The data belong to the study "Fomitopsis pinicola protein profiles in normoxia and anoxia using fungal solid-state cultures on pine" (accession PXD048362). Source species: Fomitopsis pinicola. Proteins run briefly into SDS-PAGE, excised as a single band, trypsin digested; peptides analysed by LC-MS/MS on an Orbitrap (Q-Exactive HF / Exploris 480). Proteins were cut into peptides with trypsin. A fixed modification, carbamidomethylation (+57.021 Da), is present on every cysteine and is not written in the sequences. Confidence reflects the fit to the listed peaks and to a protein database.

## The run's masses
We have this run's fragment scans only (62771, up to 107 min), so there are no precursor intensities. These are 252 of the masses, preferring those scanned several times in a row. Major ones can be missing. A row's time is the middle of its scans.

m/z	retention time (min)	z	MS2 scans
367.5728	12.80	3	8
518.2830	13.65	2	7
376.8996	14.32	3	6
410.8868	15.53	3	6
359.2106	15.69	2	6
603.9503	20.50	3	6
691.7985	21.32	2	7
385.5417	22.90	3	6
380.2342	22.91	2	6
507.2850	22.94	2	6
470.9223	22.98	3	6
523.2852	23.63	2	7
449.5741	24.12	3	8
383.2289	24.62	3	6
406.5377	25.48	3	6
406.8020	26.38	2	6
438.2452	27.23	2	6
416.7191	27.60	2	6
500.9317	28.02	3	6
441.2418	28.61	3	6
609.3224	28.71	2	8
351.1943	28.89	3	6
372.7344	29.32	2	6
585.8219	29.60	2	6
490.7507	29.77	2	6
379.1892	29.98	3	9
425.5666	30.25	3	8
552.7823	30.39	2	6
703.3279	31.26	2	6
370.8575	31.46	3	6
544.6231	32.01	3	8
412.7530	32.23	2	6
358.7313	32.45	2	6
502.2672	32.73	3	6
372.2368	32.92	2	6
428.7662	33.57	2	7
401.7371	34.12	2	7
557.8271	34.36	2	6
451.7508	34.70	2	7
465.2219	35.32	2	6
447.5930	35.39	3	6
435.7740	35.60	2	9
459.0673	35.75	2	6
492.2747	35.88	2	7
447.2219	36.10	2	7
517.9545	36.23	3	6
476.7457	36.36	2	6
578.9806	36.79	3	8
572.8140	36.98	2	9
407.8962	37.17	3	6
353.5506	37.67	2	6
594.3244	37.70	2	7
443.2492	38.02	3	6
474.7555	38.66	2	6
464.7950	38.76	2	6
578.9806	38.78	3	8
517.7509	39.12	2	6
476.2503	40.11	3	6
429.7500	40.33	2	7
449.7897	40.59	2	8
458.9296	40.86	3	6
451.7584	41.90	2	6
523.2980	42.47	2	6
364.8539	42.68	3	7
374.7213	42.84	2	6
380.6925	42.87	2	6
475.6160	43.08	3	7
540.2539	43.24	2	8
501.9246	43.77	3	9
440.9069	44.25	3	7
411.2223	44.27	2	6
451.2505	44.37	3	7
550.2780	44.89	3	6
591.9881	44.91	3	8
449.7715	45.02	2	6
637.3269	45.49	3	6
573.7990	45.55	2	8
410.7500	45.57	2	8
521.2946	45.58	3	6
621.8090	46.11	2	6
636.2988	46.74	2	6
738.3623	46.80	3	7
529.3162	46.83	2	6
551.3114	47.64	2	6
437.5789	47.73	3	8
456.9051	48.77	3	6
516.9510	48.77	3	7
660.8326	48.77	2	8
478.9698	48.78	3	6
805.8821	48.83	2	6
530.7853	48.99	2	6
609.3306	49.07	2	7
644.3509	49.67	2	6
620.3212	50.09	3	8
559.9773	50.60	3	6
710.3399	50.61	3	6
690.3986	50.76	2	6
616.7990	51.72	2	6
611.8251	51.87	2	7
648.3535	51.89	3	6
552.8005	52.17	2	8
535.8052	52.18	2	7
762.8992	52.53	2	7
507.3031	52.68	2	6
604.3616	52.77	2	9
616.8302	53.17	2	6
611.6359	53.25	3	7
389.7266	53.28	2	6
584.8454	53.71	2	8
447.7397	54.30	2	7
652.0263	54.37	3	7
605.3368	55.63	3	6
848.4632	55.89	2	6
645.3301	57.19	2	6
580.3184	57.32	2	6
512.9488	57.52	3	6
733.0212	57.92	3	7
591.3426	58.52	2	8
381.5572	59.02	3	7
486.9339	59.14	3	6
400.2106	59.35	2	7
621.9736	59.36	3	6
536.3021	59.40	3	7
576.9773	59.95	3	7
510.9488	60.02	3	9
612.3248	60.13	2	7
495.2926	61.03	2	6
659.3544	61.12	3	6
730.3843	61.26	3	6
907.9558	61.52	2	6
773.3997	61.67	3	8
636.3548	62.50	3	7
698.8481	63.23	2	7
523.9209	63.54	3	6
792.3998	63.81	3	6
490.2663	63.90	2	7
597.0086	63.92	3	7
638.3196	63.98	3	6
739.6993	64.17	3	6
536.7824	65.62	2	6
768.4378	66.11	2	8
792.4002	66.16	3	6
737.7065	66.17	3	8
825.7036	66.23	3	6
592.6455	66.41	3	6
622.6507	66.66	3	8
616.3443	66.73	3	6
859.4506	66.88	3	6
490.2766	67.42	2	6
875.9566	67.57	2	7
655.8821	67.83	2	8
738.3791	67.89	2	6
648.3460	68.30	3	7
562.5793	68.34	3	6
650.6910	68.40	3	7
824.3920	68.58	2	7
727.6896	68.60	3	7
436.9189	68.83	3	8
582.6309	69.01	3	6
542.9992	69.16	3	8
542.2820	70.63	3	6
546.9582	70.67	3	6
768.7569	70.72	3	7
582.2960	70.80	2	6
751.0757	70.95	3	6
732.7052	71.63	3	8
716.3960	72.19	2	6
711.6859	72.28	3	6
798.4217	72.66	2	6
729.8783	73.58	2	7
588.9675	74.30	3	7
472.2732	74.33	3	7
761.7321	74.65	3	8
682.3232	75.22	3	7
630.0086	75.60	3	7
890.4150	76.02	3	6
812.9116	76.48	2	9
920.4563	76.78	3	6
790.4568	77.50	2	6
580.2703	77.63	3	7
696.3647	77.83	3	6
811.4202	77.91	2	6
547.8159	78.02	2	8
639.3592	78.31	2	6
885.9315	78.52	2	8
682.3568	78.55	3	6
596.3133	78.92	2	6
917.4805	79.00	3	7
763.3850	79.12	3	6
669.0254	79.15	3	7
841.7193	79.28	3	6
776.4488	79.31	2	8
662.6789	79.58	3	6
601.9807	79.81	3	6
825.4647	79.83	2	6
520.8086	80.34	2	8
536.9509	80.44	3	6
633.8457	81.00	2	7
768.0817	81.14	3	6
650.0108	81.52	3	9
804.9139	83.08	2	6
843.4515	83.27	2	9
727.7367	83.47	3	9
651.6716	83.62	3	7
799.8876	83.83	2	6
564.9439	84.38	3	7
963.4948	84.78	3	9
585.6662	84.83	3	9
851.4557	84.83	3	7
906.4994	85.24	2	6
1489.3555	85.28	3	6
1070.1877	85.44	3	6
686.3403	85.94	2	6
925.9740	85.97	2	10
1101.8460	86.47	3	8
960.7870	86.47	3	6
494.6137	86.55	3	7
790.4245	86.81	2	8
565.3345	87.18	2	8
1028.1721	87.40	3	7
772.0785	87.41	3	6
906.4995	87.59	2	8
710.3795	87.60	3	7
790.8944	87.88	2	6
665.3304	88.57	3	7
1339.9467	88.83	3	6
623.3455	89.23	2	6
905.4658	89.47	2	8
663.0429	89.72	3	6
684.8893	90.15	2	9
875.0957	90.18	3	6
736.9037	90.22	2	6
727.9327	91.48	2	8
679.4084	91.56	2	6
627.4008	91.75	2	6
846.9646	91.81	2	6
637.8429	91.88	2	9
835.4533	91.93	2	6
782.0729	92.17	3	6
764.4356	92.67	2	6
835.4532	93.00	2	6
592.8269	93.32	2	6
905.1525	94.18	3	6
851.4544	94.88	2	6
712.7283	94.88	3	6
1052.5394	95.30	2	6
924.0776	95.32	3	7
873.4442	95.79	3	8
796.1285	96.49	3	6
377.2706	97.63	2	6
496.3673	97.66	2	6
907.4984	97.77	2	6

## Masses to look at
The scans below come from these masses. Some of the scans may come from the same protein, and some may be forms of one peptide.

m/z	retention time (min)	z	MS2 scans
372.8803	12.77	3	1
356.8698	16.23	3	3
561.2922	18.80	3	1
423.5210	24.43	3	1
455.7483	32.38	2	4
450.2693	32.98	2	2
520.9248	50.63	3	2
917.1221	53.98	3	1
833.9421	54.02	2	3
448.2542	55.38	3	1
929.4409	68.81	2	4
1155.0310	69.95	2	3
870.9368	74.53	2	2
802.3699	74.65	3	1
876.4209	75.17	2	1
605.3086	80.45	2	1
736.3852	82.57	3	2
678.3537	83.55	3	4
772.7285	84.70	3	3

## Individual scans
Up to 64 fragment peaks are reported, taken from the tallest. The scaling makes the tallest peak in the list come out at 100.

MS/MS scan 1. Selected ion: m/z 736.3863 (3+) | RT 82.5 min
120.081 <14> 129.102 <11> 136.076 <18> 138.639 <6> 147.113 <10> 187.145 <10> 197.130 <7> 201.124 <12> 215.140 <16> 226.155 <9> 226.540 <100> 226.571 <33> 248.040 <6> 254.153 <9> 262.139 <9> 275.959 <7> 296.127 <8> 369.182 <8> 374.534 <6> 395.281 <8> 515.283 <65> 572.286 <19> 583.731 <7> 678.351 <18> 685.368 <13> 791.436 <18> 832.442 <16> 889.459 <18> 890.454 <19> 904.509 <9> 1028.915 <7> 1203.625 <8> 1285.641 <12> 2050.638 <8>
Interpretation: SYIHAIFGPTDTLLYPGVDK
Match probability: 0.98
Source protein: XPG-I domain-containing protein (FOMPIDRAFT_1059005, S8FXY2, Fomitopsis schrenkii)
Matched peaks: 515.283 (y5); 572.286 (b5); 890.454 (b8 isotope); 678.351 (y6); 136.076 (Y immonium); 889.459 (b8); 791.436 (y7); 215.140 (int TL); 832.442 (b7); 120.081 (F immonium); 685.368 (b6); 1285.641 (b12-H2O); 129.102 (y1-H2O); 147.113 (y1); 187.145 (int TL-CO); 904.509 (y8); 262.139 (y2); 1203.625 (y11-H2O); 197.130 (int TL-H2O)

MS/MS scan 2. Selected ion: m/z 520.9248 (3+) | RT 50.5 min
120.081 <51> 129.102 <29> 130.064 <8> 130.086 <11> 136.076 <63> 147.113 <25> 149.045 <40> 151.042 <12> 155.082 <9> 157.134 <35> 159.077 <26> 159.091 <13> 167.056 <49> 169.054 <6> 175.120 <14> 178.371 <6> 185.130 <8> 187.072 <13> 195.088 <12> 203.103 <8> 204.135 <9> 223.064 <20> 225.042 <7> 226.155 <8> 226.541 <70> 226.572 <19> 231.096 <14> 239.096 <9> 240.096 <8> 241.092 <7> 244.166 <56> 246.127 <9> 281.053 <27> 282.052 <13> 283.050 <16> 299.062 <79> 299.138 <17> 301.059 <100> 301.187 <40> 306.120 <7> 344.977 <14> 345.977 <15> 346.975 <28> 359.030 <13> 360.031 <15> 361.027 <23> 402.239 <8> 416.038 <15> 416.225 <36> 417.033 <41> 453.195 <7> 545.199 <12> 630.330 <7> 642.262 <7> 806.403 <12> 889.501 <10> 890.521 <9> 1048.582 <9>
Interpretation: VQGHFWFEQTPGK
Match probability: 0.90
Source protein: XPG-I domain-containing protein (FOMPIDRAFT_1059005, S8FXY2, Fomitopsis schrenkii)
Matched peaks: 120.081 (F immonium); 301.187 (y3); 129.102 (y1-H2O); 147.113 (y1); 159.091 (W immonium); 806.403 (y7); 130.086 (y1-NH3); 204.135 (y2); 402.239 (y4)

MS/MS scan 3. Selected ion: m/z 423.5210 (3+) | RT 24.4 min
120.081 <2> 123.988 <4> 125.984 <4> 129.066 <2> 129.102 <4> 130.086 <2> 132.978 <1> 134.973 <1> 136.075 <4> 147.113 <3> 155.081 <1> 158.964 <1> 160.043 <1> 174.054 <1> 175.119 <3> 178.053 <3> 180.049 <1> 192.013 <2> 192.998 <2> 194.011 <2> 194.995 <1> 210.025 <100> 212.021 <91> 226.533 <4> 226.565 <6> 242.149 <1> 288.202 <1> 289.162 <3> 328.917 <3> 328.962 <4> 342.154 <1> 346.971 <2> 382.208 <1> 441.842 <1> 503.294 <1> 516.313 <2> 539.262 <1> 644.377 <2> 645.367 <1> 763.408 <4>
Interpretation: GFHMAGESYGGR
Match probability: 0.90
Source protein: Carboxypeptidase (FOMPIDRAFT_1024590, S8FJR3, Fomitopsis schrenkii)
Matched peaks: 136.075 (Y immonium); 289.162 (y3); 175.119 (y1); 120.081 (F immonium); 539.262 (y5); 342.154 (b3)

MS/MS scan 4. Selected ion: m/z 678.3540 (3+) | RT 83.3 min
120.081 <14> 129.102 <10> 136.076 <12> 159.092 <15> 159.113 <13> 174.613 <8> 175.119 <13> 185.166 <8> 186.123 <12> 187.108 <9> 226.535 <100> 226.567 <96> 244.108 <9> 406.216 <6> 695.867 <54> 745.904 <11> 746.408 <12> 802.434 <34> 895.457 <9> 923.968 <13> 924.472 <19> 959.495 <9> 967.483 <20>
Interpretation: VSGWNVPYSIVEEELRR
Match probability: 0.90
Source protein: XPG-I domain-containing protein (FOMPIDRAFT_1059005, S8FXY2, Fomitopsis schrenkii)
Matched peaks: 695.867 (y11++); 802.434 (y13++); 967.483 (y16++); 924.472 (y15++ isotope); 159.092 (W immonium); 159.113 (a2); 923.968 (y15++); 175.119 (y1); 136.076 (Y immonium); 187.108 (b2); 895.457 (y14++)

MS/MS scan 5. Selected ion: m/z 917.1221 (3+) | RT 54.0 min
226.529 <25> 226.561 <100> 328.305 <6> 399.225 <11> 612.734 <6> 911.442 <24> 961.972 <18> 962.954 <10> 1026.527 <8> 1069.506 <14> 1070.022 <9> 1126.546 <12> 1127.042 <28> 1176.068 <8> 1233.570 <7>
Interpretation: LGIDVNSQTPGSSRPSSSLGGSFGAAGSR
Match probability: 0.60
Alternatives: none of these (0.40)
Source protein: UFD1-domain-containing protein (FOMPIDRAFT_85367, S8F9Y9, Fomitopsis schrenkii), if the peptide is right
Matched peaks: 1127.042 (y24++ isotope); 911.442 (y20++); 961.972 (y21++); 1069.506 (y23++); 1126.546 (y24++); 399.225 (b4); 1176.068 (y25++); 1233.570 (y26++)

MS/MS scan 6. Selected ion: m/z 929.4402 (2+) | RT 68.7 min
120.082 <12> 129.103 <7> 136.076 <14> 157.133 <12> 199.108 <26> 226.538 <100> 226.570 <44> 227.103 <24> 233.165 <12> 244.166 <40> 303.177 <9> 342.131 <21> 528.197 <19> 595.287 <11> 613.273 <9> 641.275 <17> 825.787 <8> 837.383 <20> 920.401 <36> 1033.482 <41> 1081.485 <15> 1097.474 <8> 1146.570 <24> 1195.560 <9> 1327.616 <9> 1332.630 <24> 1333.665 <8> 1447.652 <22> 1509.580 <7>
Interpretation: ALPEDGELICCELNPK
Match probability: 0.90
Source protein: O-methyltransferase family 3 protein (FOMPIDRAFT_1021124, S8FY16, Fomitopsis schrenkii)
Matched peaks: 1033.482 (y8); 244.166 (y2); 920.401 (y7); 1146.570 (y9); 1332.630 (y11); 1447.652 (y12); 342.131 (int PED); 837.383 (y14++); 528.197 (int PEDGE); 641.275 (int PEDGEL); 157.133 (a2); 129.103 (y1-H2O)

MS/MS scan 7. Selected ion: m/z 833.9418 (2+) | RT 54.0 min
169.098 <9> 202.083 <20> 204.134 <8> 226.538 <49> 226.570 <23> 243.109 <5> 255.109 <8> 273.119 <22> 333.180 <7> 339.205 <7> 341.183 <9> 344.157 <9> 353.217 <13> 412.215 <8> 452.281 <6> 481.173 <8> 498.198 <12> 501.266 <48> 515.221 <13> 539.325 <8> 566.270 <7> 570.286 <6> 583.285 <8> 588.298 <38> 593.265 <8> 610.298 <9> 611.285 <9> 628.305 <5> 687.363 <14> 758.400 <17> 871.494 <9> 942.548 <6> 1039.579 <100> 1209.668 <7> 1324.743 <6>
Interpretation: NSAANGLPAIAVSPAEGK
Match probability: 0.99
Source protein: O-methyltransferase family 3 protein (FOMPIDRAFT_1021124, S8FY16, Fomitopsis schrenkii)
Matched peaks: 1039.579 (y11); 501.266 (y5); 588.298 (y6); 273.119 (b3); 202.083 (b2); 758.400 (y8); 687.363 (y7); 353.217 (int PAIA); 515.221 (b6); 498.198 (b6-NH3); 344.157 (b4); 169.098 (int PA); 611.285 (b7-NH3); 871.494 (y9); 610.298 (b7-H2O); 255.109 (b3-H2O); 204.134 (y2); 1209.668 (y13); 339.205 (int GLPA); 333.180 (y3); 570.286 (y6-H2O); 628.305 (b7); 243.109 (int ANG)

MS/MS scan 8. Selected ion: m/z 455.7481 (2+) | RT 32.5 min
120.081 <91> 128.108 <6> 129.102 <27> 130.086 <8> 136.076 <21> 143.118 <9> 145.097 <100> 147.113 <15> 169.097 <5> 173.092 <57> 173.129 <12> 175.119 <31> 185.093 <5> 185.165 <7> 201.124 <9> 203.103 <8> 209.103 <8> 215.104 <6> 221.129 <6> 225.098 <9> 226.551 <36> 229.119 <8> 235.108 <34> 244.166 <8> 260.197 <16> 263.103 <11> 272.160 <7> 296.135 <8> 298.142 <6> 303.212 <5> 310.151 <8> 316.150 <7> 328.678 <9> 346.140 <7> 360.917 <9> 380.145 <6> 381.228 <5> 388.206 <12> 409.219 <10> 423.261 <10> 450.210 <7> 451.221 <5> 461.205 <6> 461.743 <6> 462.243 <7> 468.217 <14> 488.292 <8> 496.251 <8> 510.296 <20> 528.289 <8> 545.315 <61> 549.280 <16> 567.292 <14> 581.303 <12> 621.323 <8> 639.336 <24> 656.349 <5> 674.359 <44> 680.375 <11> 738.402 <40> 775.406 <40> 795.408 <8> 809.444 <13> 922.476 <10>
Interpretation: TAVESYLK
Match probability: 0.99
Source protein: tripeptidyl-peptidase II (FOMPIDRAFT_128300, S8DTV9, Fomitopsis schrenkii)
Matched peaks: 145.097 (a2); 173.092 (b2); 738.402 (y6); 129.102 (y1-H2O); 639.336 (y5); 136.076 (Y immonium); 510.296 (y4); 260.197 (y2); 147.113 (y1); 809.444 (y7); 423.261 (y3); 621.323 (y5-H2O); 244.166 (a3); 130.086 (y1-NH3); 272.160 (b3); 316.150 (int VES); 380.145 (int ESY); 298.142 (int VES-H2O)

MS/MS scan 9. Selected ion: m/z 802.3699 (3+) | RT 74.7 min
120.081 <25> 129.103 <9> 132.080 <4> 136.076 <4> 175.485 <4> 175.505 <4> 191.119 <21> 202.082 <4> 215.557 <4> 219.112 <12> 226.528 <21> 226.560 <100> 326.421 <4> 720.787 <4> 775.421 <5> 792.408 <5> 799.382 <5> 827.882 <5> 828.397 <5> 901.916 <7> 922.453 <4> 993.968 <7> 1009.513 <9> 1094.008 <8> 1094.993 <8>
Interpretation: AFSGGPSFGTDDEKSCMLLVMR
Match probability: 0.60
Alternatives: none of these (0.40)
Source protein: XPG-I domain-containing protein (FOMPIDRAFT_1059005, S8FXY2, Fomitopsis schrenkii), if the peptide is right
Matched peaks: 120.081 (F immonium); 191.119 (a2); 219.112 (b2); 1009.513 (y8); 1094.008 (y20++); 827.882 (y14++); 799.382 (y13++); 922.453 (y7); 202.082 (int SGG)

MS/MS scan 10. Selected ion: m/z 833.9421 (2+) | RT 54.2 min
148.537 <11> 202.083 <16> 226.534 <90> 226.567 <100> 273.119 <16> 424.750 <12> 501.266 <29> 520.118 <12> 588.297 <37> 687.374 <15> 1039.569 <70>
Same precursor as scan 7 and at about the same time. The peaks in common include that scan's b2, b3, y5, y6, y7 and y11.
Interpretation: NSAANGLPAIAVSPAEGK
Match probability: 0.90
Source protein: O-methyltransferase family 3 protein (FOMPIDRAFT_1021124, S8FY16, Fomitopsis schrenkii)
Matched peaks: 1039.569 (y11); 588.297 (y6); 501.266 (y5); 202.083 (b2); 273.119 (b3); 687.374 (y7)

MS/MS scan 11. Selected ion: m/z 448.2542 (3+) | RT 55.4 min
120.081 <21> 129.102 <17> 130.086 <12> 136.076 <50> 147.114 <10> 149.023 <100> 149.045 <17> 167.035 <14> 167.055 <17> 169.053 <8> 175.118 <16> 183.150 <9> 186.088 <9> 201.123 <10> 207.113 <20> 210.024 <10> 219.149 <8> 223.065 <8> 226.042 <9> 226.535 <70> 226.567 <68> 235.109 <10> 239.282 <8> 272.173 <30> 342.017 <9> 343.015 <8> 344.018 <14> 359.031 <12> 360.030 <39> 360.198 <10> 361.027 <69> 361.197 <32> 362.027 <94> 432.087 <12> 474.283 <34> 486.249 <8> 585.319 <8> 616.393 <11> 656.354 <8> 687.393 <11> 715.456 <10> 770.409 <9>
Interpretation: KDEIVANVIWR
Match probability: 0.90
Source protein: XPG-I domain-containing protein (FOMPIDRAFT_1059005, S8FXY2, Fomitopsis schrenkii)
Matched peaks: 474.283 (y3); 361.197 (y2); 175.118 (y1); 687.393 (y5); 770.409 (b7); 486.249 (b4); 585.319 (b5); 656.354 (b6)

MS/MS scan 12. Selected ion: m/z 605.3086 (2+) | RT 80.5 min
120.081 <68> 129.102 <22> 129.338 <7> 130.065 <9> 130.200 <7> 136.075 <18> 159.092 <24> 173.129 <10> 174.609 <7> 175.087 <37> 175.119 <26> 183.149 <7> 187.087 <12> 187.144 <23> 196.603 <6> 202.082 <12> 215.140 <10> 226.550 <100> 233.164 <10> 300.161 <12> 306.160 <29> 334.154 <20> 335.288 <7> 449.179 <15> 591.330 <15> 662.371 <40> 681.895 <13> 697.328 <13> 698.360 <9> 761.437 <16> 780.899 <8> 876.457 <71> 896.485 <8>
Interpretation: FWDVALTAMR
Match probability: 0.99
Source protein: XPG-I domain-containing protein (FOMPIDRAFT_1059005, S8FXY2, Fomitopsis schrenkii)
Matched peaks: 876.457 (y8); 120.081 (F immonium); 662.371 (y6); 306.160 (y2); 175.119 (y1); 159.092 (W immonium); 187.144 (int LT-CO); 334.154 (b2); 761.437 (y7); 591.330 (y5); 449.179 (b3); 215.140 (int LT)

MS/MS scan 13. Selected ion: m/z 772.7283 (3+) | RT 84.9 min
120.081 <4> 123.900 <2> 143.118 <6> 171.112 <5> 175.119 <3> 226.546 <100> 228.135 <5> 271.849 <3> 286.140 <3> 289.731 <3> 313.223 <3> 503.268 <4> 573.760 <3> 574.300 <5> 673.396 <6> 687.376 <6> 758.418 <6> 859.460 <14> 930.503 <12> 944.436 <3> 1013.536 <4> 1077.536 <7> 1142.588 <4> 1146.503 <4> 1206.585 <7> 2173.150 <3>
Interpretation: no confident match

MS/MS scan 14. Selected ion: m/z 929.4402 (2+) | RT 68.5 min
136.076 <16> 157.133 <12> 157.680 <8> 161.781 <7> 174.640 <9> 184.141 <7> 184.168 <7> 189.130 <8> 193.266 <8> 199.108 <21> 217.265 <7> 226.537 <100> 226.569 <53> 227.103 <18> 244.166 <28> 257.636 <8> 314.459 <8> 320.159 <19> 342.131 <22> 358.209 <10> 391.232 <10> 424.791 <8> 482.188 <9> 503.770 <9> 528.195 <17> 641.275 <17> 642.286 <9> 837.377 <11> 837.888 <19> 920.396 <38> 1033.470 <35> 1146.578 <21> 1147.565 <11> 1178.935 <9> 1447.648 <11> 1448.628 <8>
Same precursor as scan 6 and at about the same time. The peaks in common include scan 6's y2, y7, y8, y9, y12 and y14++.
Interpretation: ALPEDGELICCELNPK
Match probability: 0.90
Source protein: O-methyltransferase family 3 protein (FOMPIDRAFT_1021124, S8FY16, Fomitopsis schrenkii)
Matched peaks: 920.396 (y7); 1033.470 (y8); 244.166 (y2); 342.131 (int PED); 1146.578 (y9); 641.275 (int PEDGEL); 528.195 (int PEDGE); 157.133 (a2); 837.377 (y14++); 1447.648 (y12); 358.209 (y3)

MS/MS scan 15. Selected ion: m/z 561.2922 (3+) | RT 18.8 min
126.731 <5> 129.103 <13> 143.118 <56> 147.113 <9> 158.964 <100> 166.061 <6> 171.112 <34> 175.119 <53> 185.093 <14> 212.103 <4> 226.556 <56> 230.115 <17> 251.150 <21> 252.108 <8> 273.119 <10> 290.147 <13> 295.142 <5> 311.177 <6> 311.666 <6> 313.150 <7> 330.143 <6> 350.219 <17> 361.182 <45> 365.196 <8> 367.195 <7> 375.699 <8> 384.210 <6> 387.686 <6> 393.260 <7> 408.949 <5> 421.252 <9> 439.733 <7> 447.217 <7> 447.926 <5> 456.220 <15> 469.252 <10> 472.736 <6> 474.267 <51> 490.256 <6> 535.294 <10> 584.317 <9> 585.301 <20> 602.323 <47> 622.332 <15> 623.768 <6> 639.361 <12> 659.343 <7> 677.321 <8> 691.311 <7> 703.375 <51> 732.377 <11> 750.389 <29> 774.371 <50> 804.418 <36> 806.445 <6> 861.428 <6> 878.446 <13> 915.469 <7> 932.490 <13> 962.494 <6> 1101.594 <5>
Interpretation: AVLHNSQQTTQLADR
Match probability: 0.99
Source protein: XPG-I domain-containing protein (FOMPIDRAFT_1059005, S8FXY2, Fomitopsis schrenkii)
Matched peaks: 143.118 (a2); 175.119 (y1); 703.375 (y6); 474.267 (y4); 602.323 (y5); 361.182 (y3); 804.418 (y7); 171.112 (b2); 750.389 (b7); 251.150 (int LH); 585.301 (y5-NH3); 230.115 (int QT); 350.219 (int VLH); 622.332 (b6); 290.147 (y2); 932.490 (y8); 878.446 (b8); 732.377 (b7-H2O); 273.119 (y2-NH3); 535.294 (b5); 421.252 (b4); 584.317 (y5-H2O); 375.699 (b7++); 252.108 (int HN); 365.196 (int LHN); 393.260 (a4); 439.733 (b8++); 915.469 (y8-NH3); 861.428 (b8-NH3); 490.256 (b9++); 311.666 (b6++); 330.143 (int NSQ); 212.103 (int QT-H2O)

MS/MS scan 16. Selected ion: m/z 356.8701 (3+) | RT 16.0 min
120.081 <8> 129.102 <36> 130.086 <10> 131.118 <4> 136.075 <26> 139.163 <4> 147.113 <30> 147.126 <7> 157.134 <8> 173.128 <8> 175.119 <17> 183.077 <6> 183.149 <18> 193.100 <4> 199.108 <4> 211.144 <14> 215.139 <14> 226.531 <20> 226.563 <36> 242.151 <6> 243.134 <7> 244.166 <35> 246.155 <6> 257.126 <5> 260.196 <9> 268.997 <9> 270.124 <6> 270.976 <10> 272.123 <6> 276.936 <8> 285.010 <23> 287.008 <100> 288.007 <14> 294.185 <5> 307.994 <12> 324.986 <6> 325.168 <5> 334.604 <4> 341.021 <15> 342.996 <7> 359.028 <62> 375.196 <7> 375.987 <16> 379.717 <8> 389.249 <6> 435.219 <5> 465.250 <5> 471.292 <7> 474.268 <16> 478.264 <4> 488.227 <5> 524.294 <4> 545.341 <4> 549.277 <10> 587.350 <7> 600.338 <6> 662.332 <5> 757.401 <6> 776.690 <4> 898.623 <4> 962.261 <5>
Interpretation: none found

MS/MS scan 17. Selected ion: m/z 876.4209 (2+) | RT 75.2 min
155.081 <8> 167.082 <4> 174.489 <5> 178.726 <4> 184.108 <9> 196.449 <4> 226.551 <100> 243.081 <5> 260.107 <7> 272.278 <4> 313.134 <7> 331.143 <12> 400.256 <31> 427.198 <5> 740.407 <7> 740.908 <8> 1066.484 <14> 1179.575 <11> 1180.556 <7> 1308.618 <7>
Interpretation: QMALEICEETFPGVK
Match probability: 0.90
Source protein: XPG-I domain-containing protein (FOMPIDRAFT_1059005, S8FXY2, Fomitopsis schrenkii)
Matched peaks: 400.256 (y4); 1066.484 (y9); 331.143 (b3); 1179.575 (y10); 1308.618 (y11); 313.134 (b3-H2O); 260.107 (b2); 427.198 (b4-NH3); 243.081 (b2-NH3)

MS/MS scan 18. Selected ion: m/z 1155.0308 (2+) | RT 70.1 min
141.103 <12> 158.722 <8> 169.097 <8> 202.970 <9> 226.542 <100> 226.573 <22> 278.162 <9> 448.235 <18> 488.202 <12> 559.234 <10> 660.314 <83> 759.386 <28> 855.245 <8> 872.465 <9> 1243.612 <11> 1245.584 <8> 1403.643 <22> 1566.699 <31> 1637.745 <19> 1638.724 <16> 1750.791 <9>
Interpretation: APSTSDLAYCNEQIVPDCLR
Match probability: 0.99
Source protein: tripeptidyl-peptidase II (FOMPIDRAFT_128300, S8DTV9, Fomitopsis schrenkii)
Matched peaks: 660.314 (y5); 1566.699 (y12); 759.386 (y6); 1403.643 (y11); 1637.745 (y13); 448.235 (y3); 141.103 (a2); 488.202 (int PSTSD); 1243.612 (y10); 559.234 (b6); 872.465 (y7); 169.097 (b2)

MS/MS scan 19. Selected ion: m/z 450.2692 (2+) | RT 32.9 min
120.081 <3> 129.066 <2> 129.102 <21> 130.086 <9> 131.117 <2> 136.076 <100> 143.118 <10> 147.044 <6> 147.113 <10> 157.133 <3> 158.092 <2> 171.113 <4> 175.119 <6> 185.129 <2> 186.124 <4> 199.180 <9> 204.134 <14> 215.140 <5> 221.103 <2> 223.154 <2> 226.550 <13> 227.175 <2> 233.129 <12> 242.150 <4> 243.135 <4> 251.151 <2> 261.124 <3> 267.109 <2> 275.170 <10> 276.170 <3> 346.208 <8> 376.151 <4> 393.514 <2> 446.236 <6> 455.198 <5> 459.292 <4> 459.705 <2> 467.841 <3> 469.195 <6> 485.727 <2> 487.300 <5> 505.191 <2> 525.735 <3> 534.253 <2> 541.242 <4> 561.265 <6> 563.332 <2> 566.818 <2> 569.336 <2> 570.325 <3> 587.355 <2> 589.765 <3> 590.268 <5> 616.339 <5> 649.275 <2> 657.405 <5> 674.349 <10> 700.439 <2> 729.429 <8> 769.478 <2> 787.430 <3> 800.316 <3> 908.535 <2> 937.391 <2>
Interpretation: AVLEQALR
Match probability: 0.70
Alternatives: none of these (0.30)
Source protein: UFD1-domain-containing protein (FOMPIDRAFT_85367, S8F9Y9, Fomitopsis schrenkii), if the peptide is right
Matched peaks: 143.118 (a2); 729.429 (y6); 175.119 (y1); 616.339 (y5); 487.300 (y4); 171.113 (b2); 158.092 (y1-NH3)

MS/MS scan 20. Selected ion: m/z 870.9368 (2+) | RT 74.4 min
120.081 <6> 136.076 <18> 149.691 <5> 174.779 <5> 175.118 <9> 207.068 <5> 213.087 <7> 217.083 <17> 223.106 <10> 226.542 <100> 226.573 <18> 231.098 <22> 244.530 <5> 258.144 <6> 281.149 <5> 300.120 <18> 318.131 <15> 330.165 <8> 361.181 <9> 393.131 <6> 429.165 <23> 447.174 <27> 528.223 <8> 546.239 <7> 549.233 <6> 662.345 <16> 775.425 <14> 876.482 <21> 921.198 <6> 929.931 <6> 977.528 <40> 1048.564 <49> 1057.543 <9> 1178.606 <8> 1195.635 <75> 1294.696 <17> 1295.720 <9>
Interpretation: TDTEVFATTISTIGER
Match probability: 0.99
Source protein: O-methyltransferase family 3 protein (FOMPIDRAFT_1021124, S8FY16, Fomitopsis schrenkii)
Matched peaks: 1195.635 (y11); 1048.564 (y10); 977.528 (y9); 447.174 (b4); 429.165 (b4-H2O); 231.098 (int TE); 876.482 (y8); 300.120 (b3-H2O); 217.083 (b2); 1294.696 (y12); 662.345 (y6); 318.131 (b3); 775.425 (y7); 175.118 (y1); 361.181 (y3); 528.223 (b5-H2O); 330.165 (int TEV); 1178.606 (y11-NH3); 546.239 (b5); 213.087 (int TE-H2O); 120.081 (F immonium)

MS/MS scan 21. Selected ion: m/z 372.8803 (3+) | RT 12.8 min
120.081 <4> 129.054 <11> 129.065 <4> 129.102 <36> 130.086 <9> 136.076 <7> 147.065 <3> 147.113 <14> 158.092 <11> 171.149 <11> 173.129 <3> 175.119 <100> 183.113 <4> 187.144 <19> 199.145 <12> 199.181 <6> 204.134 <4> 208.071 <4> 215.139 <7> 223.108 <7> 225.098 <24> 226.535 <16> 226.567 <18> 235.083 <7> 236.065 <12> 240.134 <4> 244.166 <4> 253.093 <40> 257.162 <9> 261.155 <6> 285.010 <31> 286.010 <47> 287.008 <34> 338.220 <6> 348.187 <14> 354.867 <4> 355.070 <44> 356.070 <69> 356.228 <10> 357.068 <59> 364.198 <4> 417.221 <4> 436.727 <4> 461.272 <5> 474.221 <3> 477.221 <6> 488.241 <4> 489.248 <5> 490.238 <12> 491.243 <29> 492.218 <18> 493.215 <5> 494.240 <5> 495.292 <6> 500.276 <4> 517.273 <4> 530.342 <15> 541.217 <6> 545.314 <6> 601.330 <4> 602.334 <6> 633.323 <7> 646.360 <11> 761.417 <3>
Interpretation: IIEKEETVR
Match probability: 0.90
Source protein: FAD-binding domain-containing protein (FOMPIDRAFT_1122565, S8FG43, Fomitopsis schrenkii)
Matched peaks: 175.119 (y1); 158.092 (y1-NH3); 257.162 (y2-NH3); 633.323 (y5); 199.181 (a2); 436.727 (y7-H2O++); 761.417 (y6)

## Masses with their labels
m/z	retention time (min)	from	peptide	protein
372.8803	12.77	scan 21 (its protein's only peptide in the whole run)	IIEKEETVR	FAD-binding domain-containing protein (S8FG43) (rests on one peptide)
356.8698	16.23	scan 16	unassigned	-
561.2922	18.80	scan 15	AVLHNSQQTTQLADR	XPG-I domain-containing protein (S8FXY2)
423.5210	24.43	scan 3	GFHMAGESYGGR	Carboxypeptidase (S8FJR3)
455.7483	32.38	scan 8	TAVESYLK	tripeptidyl-peptidase II (S8DTV9)
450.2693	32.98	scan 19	AVLEQALR (uncertain)	UFD1-domain-containing protein (S8F9Y9), if the peptide is right
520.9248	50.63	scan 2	VQGHFWFEQTPGK	XPG-I domain-containing protein (S8FXY2)
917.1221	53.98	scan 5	LGIDVNSQTPGSSRPSSSLGGSFGAAGSR (uncertain)	UFD1-domain-containing protein (S8F9Y9), if the peptide is right
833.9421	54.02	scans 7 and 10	NSAANGLPAIAVSPAEGK	O-methyltransferase family 3 protein (S8FY16)
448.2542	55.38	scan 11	KDEIVANVIWR	XPG-I domain-containing protein (S8FXY2)
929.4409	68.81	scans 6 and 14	ALPEDGELICCELNPK	O-methyltransferase family 3 protein (S8FY16)
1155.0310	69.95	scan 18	APSTSDLAYCNEQIVPDCLR	tripeptidyl-peptidase II (S8DTV9)
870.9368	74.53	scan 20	TDTEVFATTISTIGER	O-methyltransferase family 3 protein (S8FY16)
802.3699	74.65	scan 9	AFSGGPSFGTDDEKSCMLLVMR (uncertain)	XPG-I domain-containing protein (S8FXY2), if the peptide is right
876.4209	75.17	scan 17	QMALEICEETFPGVK	XPG-I domain-containing protein (S8FXY2)
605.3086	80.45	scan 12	FWDVALTAMR	XPG-I domain-containing protein (S8FXY2)
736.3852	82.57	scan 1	SYIHAIFGPTDTLLYPGVDK	XPG-I domain-containing protein (S8FXY2)
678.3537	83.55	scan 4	VSGWNVPYSIVEEELRR	XPG-I domain-containing protein (S8FXY2)
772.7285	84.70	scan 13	unassigned	-

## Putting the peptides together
- Scans 1, 2, 4, 11, 12, 15 and 17: 7 peptides of XPG-I domain-containing protein (FOMPIDRAFT_1059005, S8FXY2, Fomitopsis schrenkii). These scans cover residues 174-193, 422-466, 504-514, 704-718 and 730-739 of its 767 residues. Scan 9 may belong here too.
- Scans 6, 7, 10, 14 and 20: 3 peptides of O-methyltransferase family 3 protein (FOMPIDRAFT_1021124, S8FY16, Fomitopsis schrenkii). These scans cover residues 44-61, 92-107 and 208-223 of its 234 residues.
- Scans 8 and 18: 2 peptides of tripeptidyl-peptidase II (FOMPIDRAFT_128300, S8DTV9, Fomitopsis schrenkii). These scans cover residues 222-241 and 508-515 of its 645 residues.